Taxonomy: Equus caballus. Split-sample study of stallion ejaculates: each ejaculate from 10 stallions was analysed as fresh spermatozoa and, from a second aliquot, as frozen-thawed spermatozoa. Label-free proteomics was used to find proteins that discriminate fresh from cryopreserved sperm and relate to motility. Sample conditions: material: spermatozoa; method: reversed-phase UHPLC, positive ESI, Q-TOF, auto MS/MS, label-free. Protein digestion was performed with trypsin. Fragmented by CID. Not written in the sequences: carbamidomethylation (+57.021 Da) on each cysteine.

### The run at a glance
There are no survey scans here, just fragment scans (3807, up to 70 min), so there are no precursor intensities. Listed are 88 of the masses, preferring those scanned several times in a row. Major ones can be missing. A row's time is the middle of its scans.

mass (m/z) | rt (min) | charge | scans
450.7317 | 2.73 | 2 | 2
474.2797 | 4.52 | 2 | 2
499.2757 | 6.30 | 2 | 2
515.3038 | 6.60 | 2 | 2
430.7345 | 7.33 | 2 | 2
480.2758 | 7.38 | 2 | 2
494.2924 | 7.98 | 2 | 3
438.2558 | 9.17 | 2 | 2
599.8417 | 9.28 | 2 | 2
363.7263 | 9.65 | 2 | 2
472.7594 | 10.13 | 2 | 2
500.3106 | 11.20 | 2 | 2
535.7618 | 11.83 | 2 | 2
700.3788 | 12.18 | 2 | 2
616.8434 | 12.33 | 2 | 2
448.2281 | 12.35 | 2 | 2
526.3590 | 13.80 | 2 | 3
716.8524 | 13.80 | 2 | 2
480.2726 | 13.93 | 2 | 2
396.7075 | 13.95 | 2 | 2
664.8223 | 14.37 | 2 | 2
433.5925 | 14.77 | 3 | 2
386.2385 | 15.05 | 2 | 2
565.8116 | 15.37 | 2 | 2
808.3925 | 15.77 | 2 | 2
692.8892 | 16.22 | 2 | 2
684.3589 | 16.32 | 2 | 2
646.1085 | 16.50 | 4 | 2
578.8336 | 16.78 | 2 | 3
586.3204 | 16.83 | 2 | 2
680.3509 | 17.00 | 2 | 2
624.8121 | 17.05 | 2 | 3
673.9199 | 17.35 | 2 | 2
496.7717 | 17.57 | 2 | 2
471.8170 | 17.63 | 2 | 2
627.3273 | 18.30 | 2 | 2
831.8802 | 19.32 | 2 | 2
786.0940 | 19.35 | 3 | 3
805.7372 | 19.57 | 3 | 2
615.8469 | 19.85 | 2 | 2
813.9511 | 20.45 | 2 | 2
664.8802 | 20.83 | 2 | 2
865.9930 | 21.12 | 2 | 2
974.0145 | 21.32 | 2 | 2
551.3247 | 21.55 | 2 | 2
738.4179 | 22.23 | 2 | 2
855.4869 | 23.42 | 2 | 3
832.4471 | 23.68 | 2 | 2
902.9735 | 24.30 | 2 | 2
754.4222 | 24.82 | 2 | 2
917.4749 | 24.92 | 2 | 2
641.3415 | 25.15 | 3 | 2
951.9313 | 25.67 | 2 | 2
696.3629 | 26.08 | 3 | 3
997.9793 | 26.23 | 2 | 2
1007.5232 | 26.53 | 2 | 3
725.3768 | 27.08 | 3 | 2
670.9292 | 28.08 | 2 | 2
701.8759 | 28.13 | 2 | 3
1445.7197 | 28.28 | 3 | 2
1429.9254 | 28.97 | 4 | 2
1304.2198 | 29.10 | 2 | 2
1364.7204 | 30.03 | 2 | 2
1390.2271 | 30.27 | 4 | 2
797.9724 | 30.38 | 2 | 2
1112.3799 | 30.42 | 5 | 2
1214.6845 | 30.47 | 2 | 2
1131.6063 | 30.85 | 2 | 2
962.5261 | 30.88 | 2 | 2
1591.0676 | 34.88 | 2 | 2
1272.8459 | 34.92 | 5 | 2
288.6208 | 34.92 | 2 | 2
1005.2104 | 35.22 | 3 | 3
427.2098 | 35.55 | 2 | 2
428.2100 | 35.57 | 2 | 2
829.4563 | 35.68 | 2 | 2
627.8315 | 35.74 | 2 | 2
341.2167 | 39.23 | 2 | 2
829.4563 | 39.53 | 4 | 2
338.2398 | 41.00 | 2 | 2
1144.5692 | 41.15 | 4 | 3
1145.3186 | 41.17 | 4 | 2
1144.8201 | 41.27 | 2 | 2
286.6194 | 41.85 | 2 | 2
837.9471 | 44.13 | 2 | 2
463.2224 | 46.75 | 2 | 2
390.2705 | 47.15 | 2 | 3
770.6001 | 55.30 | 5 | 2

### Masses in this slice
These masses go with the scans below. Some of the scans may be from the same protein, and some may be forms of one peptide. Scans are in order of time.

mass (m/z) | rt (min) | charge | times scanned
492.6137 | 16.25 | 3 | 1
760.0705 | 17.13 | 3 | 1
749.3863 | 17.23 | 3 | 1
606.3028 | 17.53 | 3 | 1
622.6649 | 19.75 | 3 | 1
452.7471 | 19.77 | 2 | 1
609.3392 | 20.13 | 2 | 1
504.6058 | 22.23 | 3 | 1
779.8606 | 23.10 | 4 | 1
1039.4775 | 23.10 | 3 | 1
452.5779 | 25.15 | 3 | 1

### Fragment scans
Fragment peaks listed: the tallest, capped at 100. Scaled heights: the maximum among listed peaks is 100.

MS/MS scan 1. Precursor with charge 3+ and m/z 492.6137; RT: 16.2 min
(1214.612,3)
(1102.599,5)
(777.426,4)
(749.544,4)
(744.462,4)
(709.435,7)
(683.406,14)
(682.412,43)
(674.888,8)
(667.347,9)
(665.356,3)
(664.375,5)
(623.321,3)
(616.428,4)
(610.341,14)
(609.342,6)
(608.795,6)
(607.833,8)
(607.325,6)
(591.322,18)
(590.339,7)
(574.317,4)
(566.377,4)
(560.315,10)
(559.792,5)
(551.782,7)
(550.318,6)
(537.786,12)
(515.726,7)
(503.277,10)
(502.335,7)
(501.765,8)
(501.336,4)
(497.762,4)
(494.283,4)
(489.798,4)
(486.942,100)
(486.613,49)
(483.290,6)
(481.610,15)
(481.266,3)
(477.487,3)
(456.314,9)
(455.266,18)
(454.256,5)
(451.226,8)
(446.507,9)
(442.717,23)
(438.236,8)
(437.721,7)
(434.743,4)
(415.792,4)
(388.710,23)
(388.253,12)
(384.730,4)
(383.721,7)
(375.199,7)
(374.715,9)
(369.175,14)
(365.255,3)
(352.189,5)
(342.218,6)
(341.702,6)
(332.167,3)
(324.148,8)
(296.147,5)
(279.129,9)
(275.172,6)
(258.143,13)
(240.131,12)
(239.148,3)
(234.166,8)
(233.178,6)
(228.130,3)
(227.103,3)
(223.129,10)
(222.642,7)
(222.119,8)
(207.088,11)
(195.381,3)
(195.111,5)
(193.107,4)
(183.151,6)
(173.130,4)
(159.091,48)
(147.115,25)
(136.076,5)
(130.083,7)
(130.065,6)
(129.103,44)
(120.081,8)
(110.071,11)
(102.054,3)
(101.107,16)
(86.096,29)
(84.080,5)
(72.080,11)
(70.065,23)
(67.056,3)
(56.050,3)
Candidates, best first:
1. QKITHWPEPIVK, probability 99%
Protein: Phosphatidylethanolamine binding protein 4 (PEBP4, A0A9L0T910)
Annotated peaks: 70.07 is imm. P | 72.08 is imm. V | 84.08 is imm. K-NH3 | 86.10 is imm. L/I | 101.11 is imm. K | 102.05 is imm. E | 110.07 is imm. H | 120.08 is b2-H2O^2 | 129.10 is y1-H2O | 147.12 is y1 | 159.09 is imm. W | 227.10 is internal PE | 239.15 is b2-H2O | 240.13 is b2-NH3 | 341.70 is y6^2 | 388.71 is b6-H2O^2 | 434.74 is y7^2 | 454.26 is b4-NH3 | 456.31 is y4 | 486.61 is precursor-H2O^3 | 486.94 is precursor-NH3^3 | 494.28 is y8-H2O^2 | 501.77 is b8-H2O^2 | 503.28 is y8^2 | 590.34 is b5-H2O | 591.32 is b5-NH3 | 607.33 is b10-NH3^2 | 610.34 is y10^2 | 665.36 is b11^2 | 682.41 is y6

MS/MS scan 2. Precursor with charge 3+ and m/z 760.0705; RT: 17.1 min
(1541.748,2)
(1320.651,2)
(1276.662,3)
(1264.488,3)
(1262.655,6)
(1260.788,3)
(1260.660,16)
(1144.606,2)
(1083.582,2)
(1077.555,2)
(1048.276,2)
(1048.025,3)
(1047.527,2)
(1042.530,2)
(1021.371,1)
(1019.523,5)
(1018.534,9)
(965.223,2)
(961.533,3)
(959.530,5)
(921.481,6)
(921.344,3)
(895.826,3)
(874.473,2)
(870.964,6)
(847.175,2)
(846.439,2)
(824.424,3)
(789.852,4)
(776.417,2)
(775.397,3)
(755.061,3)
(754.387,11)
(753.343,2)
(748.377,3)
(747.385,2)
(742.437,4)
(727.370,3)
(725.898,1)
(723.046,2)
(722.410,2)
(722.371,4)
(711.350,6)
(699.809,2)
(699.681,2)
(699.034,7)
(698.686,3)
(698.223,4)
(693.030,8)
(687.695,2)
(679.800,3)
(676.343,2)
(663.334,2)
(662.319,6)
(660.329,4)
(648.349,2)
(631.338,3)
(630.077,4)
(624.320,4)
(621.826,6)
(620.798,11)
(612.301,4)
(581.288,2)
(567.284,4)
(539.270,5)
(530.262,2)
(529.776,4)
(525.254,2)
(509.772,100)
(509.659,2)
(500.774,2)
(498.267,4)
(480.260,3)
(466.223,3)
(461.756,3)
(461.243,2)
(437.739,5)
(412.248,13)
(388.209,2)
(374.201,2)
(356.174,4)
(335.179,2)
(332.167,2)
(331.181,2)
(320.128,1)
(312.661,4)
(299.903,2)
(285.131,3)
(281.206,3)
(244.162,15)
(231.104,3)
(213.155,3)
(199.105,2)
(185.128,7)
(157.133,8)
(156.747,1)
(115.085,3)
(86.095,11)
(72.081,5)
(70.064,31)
Candidates, best first:
1. IAPEQHAVLVSDPPLSPHTNR, probability 99%
Protein: Actin-like protein 7A (ACTL7A, F6R304)
Annotated peaks: 70.06 is imm. P | 72.08 is imm. V | 86.10 is imm. L/I | 157.13 is a2 | 185.13 is b2 | 312.66 is y5^2 | 356.17 is y6^2 | 461.24 is y8^2 | 480.26 is b9^2 | 500.77 is y9-H2O^2 | 509.77 is y9^2 | 539.27 is b5 | 567.28 is y10^2 | 621.83 is b12-H2O^2 | 624.32 is y5 | 660.33 is y12^2 | 662.32 is internal PEQHAV | 676.34 is b6 | 698.69 is y19^3 | 711.35 is y6 | 722.37 is y20^3 | 747.39 is b7 | 754.39 is precursor-NH3^3 | 824.42 is y7 | 846.44 is b8 | 921.48 is y8 | 959.53 is b9 | 1018.53 is y9 | 1047.53 is y19^2 | 1048.03 is y19^2 iso1 | 1260.66 is b12

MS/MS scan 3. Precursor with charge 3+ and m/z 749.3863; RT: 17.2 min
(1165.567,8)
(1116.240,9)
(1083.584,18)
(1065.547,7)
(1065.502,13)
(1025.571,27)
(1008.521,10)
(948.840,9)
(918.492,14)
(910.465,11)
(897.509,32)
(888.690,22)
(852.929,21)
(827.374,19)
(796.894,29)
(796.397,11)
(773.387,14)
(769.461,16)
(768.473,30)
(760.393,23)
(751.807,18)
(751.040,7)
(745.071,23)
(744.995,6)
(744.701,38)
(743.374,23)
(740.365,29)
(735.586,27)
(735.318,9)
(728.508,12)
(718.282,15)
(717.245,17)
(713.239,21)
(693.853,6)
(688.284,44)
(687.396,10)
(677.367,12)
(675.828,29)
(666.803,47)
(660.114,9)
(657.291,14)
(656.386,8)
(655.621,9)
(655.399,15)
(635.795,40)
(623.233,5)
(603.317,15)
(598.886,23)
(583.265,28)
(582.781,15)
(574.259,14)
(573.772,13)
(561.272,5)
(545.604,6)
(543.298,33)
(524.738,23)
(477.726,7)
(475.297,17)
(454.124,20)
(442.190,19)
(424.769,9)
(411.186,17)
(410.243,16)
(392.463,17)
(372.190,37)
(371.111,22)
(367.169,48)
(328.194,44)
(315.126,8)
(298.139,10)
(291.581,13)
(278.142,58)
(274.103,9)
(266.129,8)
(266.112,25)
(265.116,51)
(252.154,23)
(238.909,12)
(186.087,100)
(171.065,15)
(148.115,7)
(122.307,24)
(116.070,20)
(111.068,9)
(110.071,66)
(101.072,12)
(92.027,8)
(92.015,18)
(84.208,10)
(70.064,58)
Candidates, best first:
1. TGDNRKETYVGQELINPGVR, probability 90%
Protein: Actin-like protein 7A (ACTL7A, F6R304)
Annotated peaks: 70.06 is imm. P | 101.07 is imm. Q | 274.10 is b3 | 328.19 is y6^2 | 524.74 is b9-NH3^2 | 573.77 is b10-H2O^2 | 582.78 is b10^2 | 655.40 is y6 | 666.80 is b12-NH3^2 | 743.37 is precursor-H2O^3 | 768.47 is y7 | 796.40 is b14^2 | 852.93 is b15^2 | 897.51 is y8 | 1025.57 is y9 | 1065.50 is b9

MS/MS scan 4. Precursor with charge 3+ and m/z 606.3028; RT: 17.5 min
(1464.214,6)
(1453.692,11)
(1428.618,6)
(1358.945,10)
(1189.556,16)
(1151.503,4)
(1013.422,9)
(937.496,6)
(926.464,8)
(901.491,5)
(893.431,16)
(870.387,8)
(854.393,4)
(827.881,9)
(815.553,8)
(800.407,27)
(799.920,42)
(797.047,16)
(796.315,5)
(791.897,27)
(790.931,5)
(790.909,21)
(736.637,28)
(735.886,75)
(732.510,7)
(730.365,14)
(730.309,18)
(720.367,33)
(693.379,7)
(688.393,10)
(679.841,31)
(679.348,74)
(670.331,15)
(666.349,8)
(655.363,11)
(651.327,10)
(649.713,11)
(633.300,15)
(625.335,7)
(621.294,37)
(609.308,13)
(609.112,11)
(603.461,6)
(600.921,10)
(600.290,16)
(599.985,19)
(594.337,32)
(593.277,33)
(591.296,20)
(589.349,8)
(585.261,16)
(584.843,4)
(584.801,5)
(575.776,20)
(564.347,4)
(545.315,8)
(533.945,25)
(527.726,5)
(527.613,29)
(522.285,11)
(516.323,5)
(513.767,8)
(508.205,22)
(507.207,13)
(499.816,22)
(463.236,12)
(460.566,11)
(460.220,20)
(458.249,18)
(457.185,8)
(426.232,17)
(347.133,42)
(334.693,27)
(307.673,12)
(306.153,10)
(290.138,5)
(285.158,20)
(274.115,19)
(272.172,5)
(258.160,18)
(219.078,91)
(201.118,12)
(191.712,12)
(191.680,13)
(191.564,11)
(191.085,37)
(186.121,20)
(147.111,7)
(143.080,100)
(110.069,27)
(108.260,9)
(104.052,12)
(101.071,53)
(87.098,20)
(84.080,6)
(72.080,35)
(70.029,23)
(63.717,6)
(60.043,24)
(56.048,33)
Candidates, best first:
1. SMQLGLHTQTVSCLNK, probability 90%
Protein: Actin-like protein 7A (ACTL7A, F6R304)
Annotated peaks: 60.04 is imm. S | 72.08 is imm. V | 84.08 is imm. K-NH3 | 101.07 is imm. Q | 104.05 is imm. M | 110.07 is imm. H | 147.11 is y1 | 191.09 is a2 | 219.08 is b2 | 347.13 is b3 | 460.22 is b4 | 600.29 is precursor-H2O^3 | 621.29 is y5 | 670.33 is y12-H2O^2 | 679.35 is y12^2 | 720.37 is y6 | 735.89 is y13^2 | 790.91 is y14-H2O^2 | 799.92 is y14^2

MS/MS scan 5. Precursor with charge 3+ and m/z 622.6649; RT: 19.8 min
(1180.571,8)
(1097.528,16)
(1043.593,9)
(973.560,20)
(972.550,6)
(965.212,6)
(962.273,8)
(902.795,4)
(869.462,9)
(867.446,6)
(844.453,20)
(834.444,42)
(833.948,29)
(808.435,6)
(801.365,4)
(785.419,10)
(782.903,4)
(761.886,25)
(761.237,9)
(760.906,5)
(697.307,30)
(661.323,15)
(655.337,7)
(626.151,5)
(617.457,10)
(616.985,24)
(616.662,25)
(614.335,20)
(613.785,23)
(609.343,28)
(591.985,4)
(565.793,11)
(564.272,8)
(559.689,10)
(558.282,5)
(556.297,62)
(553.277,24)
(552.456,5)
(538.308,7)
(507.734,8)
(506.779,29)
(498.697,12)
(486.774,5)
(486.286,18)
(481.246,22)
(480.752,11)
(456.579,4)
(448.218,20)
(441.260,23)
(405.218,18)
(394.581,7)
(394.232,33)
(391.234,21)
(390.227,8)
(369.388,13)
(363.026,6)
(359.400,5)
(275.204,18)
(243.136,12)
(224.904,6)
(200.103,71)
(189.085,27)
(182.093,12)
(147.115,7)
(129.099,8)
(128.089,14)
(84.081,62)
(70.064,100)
Candidates, best first:
1. QAPPAEFIPAHVAFDKK, probability 90%
Protein: EF-hand domain-containing protein 1 (EFHC1, A0A9L0R456)
Annotated peaks: 70.06 is imm. P | 84.08 is imm. K-NH3 | 147.12 is y1 | 182.09 is b2-H2O | 200.10 is b2 | 275.20 is y2 | 390.23 is y3 | 405.22 is internal PAHV | 448.22 is b5-NH3 | 506.78 is y9^2 | 556.30 is y15^3 | 616.66 is precursor-H2O^3 | 616.99 is precursor-NH3^3 | 655.34 is internal PPAEFI | 785.42 is y14^2 | 833.95 is y15^2 | 834.44 is y15^2 iso1 | 844.45 is y7 | 869.46 is y16^2

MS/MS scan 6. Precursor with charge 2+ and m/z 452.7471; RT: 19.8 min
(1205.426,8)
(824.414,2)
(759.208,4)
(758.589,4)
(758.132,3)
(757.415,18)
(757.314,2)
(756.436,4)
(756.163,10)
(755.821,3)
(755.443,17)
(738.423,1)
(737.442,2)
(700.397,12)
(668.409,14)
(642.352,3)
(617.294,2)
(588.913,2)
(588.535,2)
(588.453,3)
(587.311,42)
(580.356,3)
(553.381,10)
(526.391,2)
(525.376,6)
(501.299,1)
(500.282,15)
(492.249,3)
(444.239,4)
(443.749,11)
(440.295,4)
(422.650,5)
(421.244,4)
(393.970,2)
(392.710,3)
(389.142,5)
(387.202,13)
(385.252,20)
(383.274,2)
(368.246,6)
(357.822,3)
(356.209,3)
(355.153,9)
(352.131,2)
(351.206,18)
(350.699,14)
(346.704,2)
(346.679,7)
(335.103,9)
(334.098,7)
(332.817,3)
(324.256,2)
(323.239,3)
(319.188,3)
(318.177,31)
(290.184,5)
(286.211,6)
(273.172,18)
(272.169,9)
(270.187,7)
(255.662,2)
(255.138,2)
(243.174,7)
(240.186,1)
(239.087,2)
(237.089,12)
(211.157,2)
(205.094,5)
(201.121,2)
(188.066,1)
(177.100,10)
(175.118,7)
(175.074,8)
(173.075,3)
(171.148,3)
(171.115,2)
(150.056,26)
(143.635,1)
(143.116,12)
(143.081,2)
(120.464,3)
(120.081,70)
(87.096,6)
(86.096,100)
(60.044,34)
Candidates, best first:
1. FGISDLPR, probability 99%
Protein: EF-hand domain-containing protein 1 (EFHC1, A0A9L0R456)
Annotated peaks: 60.04 is imm. S | 86.10 is imm. L/I | 120.08 is imm. F | 175.12 is y1 | 177.10 is a2 | 201.12 is internal IS | 205.09 is b2 | 272.17 is y2 | 290.18 is a3 | 318.18 is b3 | 350.70 is y6^2 | 385.25 is y3 | 387.20 is b4-H2O | 443.75 is precursor-H2O^2 | 444.24 is precursor-NH3^2 | 500.28 is y4 | 587.31 is y5 | 700.40 is y6 | 757.42 is y7

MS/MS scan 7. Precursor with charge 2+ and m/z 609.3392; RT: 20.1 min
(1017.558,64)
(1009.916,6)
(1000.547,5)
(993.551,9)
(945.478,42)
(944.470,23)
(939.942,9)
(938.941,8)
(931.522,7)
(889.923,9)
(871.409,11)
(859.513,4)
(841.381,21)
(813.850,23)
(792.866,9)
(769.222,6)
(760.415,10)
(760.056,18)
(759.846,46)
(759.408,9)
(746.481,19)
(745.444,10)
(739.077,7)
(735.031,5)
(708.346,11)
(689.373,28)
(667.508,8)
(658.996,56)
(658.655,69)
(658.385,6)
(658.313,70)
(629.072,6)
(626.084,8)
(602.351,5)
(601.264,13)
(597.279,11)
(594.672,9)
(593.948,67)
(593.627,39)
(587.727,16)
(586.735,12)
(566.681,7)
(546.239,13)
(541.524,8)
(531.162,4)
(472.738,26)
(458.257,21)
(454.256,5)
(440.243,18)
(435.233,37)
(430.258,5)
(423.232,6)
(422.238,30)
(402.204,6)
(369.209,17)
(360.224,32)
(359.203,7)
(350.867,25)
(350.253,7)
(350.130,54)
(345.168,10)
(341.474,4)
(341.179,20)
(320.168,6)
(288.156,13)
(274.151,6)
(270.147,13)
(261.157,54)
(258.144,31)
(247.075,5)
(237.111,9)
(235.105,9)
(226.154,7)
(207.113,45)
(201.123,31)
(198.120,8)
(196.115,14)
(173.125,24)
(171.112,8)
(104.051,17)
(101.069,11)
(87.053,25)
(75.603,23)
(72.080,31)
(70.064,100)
Candidates, best first:
1. SLSAVASELVNK, probability 99%
Protein: A-kinase anchoring protein 3 (AKAP3, A0A3Q2HIA1)
Annotated peaks: 72.08 is imm. V | 173.13 is a2 | 201.12 is b2 | 258.14 is internal SAV | 261.16 is y2 | 270.15 is b3-H2O | 288.16 is b3 | 341.18 is b4-H2O | 360.22 is y3 | 440.24 is b5-H2O | 458.26 is b5 | 602.35 is y5 | 689.37 is y6 | 760.42 is y7 | 1017.56 is y10

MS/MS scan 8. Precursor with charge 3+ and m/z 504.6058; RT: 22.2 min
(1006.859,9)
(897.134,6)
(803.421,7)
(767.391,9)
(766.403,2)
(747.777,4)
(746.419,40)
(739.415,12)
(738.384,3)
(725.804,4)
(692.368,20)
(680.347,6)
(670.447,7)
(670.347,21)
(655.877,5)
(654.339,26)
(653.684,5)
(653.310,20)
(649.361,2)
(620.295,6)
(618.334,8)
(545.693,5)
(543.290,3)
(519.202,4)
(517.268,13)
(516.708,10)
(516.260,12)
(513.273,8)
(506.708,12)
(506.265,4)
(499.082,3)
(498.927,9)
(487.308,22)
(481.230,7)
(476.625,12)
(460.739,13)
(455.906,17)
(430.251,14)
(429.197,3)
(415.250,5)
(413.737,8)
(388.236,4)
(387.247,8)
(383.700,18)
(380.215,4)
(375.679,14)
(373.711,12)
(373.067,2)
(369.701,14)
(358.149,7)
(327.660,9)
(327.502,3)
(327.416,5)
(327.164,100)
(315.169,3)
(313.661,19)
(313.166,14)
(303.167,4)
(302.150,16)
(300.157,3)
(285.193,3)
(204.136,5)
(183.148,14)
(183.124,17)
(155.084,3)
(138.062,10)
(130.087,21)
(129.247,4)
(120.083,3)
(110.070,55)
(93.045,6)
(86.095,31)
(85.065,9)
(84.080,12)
Candidates, best first:
1. RDMLHLPGFLQGK, probability 95%
Protein: Transmembrane protein 190 (TMEM190, A0A3Q2HJ43)
Annotated peaks: 84.08 is imm. K-NH3 | 86.10 is imm. L/I | 110.07 is imm. H | 120.08 is imm. F | 130.09 is y1-NH3 | 204.14 is y2 | 302.15 is internal PGF | 315.17 is y3-NH3 | 327.16 is b5^2 | 373.71 is y7^2 | 383.70 is b6^2 | 430.25 is y8^2 | 460.74 is b8^2 | 498.93 is precursor-NH3^3 | 516.26 is b4 | 543.29 is internal PGFLQ | 649.36 is y6 | 653.31 is b5 | 746.42 is y7 | 766.40 is b6

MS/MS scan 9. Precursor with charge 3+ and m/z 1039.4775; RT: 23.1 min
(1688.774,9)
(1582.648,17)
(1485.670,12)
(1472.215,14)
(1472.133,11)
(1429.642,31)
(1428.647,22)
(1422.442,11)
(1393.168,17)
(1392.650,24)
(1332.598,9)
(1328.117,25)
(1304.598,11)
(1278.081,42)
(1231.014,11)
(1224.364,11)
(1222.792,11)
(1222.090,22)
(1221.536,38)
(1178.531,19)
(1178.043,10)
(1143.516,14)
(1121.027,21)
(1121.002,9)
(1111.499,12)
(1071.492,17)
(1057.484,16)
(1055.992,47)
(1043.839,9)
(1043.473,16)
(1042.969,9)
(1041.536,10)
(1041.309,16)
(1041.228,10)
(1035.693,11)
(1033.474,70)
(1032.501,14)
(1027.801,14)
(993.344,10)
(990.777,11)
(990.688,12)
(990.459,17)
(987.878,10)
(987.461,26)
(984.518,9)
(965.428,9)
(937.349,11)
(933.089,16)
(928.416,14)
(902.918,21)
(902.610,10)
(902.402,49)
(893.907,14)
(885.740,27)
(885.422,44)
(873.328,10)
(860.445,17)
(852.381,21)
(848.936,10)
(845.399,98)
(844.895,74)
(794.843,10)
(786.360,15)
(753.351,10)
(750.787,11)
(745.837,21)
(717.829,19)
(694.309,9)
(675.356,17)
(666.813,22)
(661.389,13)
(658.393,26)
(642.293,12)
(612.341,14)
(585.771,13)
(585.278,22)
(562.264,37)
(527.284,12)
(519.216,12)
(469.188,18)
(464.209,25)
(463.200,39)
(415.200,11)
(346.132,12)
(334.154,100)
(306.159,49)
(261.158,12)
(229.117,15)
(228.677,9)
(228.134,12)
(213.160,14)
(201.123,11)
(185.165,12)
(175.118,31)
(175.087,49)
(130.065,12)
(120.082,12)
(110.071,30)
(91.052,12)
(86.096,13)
Candidates, best first:
1. FWEVISDEHGIDPTGTYHGDSDLQLER, probability 99%
Protein: Tubulin beta chain (TUBB4A, A0A3Q2H3R5)
Annotated peaks: 86.10 is imm. L/I | 110.07 is imm. H | 120.08 is imm. F | 175.12 is y1 | 185.17 is internal VI-CO | 201.12 is internal IS | 213.16 is internal VI | 229.12 is internal EV | 306.16 is a2 | 334.15 is b2 | 463.20 is b3 | 527.28 is y4-H2O | 562.26 is b4 | 585.28 is y10^2 | 658.39 is y5 | 666.81 is y11^2 | 675.36 is b5 | 745.84 is y13^2 | 844.90 is y15^2 | 845.40 is y15^2 iso1 | 860.45 is y7 | 893.91 is y16-NH3^2 | 902.40 is y16^2 | 965.43 is b17-H2O^2 | 987.46 is y18^2 | 990.46 is y26^3 | 1032.50 is y9 | 1033.47 is precursor-H2O^3 | 1042.97 is b18^2 | 1043.47 is b18^2 iso1 | 1055.99 is y19^2 | 1071.49 is b19^2 | 1111.50 is y20-H2O^2 | 1143.52 is b9 | 1178.04 is y21^2 | 1221.54 is y22^2 | 1278.08 is y23^2 | 1332.60 is y11 | 1428.65 is b12 | 1429.64 is b12 iso1 | 1688.77 is y15

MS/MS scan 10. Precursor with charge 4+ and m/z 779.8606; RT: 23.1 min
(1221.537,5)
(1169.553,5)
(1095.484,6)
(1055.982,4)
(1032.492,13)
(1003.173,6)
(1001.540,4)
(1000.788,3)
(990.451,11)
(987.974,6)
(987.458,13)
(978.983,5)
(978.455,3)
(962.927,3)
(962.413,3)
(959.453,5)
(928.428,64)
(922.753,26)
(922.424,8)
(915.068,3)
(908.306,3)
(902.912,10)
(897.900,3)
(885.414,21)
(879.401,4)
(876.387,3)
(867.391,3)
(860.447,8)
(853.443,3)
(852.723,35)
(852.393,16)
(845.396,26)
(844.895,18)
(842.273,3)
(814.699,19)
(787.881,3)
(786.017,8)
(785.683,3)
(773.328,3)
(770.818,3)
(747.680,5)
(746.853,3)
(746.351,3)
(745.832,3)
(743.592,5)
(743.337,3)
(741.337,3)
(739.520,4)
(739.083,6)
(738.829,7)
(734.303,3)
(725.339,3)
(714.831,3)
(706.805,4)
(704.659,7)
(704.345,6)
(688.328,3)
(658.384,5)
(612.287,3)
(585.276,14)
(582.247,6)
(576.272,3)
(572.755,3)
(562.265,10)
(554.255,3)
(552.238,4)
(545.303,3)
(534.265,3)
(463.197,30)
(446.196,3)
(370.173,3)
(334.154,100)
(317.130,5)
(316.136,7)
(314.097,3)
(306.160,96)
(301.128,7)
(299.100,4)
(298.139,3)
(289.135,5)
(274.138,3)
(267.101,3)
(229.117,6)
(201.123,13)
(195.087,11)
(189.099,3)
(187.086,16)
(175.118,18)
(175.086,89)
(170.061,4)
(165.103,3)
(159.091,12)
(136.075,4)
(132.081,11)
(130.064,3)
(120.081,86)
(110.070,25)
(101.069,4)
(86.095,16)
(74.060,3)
The same neutral mass as scan 9, in a different charge state and at about the same time. The peaks in common include that scan's y7, y9, y10^2, y15^2, y18^2, y19^2, y22^2 and y26^3.
Candidates, best first:
1. FWEVISDEHGIDPTGTYHGDSDLQLER, probability 99%
Protein: Tubulin beta chain (TUBB4A, A0A3Q2H3R5)
Annotated peaks: 74.06 is imm. T | 86.10 is imm. L/I | 101.07 is imm. Q | 110.07 is imm. H | 120.08 is imm. F | 136.08 is imm. Y | 159.09 is imm. W | 175.12 is y1 | 195.09 is internal HG | 201.12 is internal IS | 229.12 is internal EV | 301.13 is internal YH | 306.16 is a2 | 334.15 is b2 | 463.20 is b3 | 545.30 is y4 | 562.27 is b4 | 576.27 is y10-H2O^2 | 585.28 is y10^2 | 658.38 is y5 | 714.83 is b12^2 | 785.68 is y21^3 | 786.02 is y21^3 iso1 | 814.70 is y22^3 | 844.90 is y15^2 | 845.40 is y15^2 iso1 | 852.39 is y23^3 | 852.72 is y23^3 iso1 | 860.45 is y7 | 885.41 is y24^3 | 928.43 is y25^3 | 978.46 is y18-H2O^2 | 987.46 is y18^2 | 990.45 is y26^3 | 1032.49 is y9 | 1055.98 is y19^2 | 1169.55 is y10 | 1221.54 is y22^2

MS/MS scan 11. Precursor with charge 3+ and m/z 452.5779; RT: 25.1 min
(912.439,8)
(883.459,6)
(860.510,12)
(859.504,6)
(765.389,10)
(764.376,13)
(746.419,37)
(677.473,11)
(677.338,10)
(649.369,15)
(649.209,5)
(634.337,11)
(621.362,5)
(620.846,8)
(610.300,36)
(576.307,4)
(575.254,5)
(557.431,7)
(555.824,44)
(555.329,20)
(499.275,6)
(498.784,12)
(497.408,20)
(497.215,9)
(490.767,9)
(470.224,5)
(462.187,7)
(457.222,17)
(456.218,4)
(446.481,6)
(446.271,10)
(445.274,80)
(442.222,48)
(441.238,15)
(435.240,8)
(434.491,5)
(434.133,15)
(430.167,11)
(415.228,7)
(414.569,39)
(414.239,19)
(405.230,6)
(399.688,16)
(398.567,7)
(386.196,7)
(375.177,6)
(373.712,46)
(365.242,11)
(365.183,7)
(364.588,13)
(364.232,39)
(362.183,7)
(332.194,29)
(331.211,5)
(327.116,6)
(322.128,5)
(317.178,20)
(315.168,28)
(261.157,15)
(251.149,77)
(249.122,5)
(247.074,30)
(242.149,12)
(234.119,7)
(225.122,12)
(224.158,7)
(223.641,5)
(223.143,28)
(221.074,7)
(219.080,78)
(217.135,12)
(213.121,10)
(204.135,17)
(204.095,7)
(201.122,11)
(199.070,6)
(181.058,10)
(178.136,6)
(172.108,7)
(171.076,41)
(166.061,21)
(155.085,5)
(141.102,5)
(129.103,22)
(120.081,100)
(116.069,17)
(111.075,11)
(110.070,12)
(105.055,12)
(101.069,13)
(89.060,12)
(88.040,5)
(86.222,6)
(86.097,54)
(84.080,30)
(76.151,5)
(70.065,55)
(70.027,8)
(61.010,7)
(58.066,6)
Relative to scan 8, this peptide measures about 156.08 Da lighter. The peaks in common include that scan's y2, y6, y7 and y7^2. Shifted by that mass: that scan's b5 to 497.22 (b4 here).
Candidates, best first:
1. DMLHLPGFLQGK, probability 99%
Protein: Transmembrane protein 190 (TMEM190, A0A3Q2HJ43)
Annotated peaks: 70.07 is imm. P | 84.08 is imm. K-NH3 | 86.10 is imm. L/I | 88.04 is a1 | 110.07 is imm. H | 120.08 is imm. F | 129.10 is y1-H2O | 204.14 is y2 | 219.08 is a2 | 223.14 is y4^2 | 242.15 is internal LQ | 247.07 is b2 | 251.15 is internal LH | 315.17 is y3-NH3 | 332.19 is y3 | 364.23 is internal LHL | 373.71 is y7^2 | 445.27 is y4 | 456.22 is b8^2 | 497.22 is b4 | 498.78 is y9^2 | 555.33 is y10^2 | 610.30 is b5 | 620.85 is y11^2 | 649.37 is y6 | 746.42 is y7 | 764.38 is b7 | 859.50 is y8

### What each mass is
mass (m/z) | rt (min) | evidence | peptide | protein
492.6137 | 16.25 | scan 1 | QKITHWPEPIVK | PEBP4
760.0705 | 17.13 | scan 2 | IAPEQHAVLVSDPPLSPHTNR | ACTL7A
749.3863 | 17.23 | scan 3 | TGDNRKETYVGQELINPGVR | ACTL7A
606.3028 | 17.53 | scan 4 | SMQLGLHTQTVSCLNK | ACTL7A
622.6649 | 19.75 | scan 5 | QAPPAEFIPAHVAFDKK | EFHC1
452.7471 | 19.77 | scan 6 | FGISDLPR | EFHC1
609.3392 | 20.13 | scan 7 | SLSAVASELVNK | AKAP3
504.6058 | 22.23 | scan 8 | RDMLHLPGFLQGK | TMEM190
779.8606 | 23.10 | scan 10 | FWEVISDEHGIDPTGTYHGDSDLQLER | TUBB4A
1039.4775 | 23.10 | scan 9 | FWEVISDEHGIDPTGTYHGDSDLQLER | TUBB4A
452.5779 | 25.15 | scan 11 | DMLHLPGFLQGK | TMEM190

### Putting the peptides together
- Scans 2, 3 and 4: 3 peptides of Actin-like protein 7A (ACTL7A, F6R304). These scans cover residues 122-141, 173-193 and 343-358 of its 448 residues.
- Scans 5 and 6: 2 peptides of EF-hand domain-containing protein 1 (EFHC1, A0A9L0R456). These scans cover residues 79-95 and 359-366 of its 640 residues.
- Scans 8 and 11: 2 peptides of Transmembrane protein 190 (TMEM190, A0A3Q2HJ43). These scans cover residues 107-119 of its 181 residues.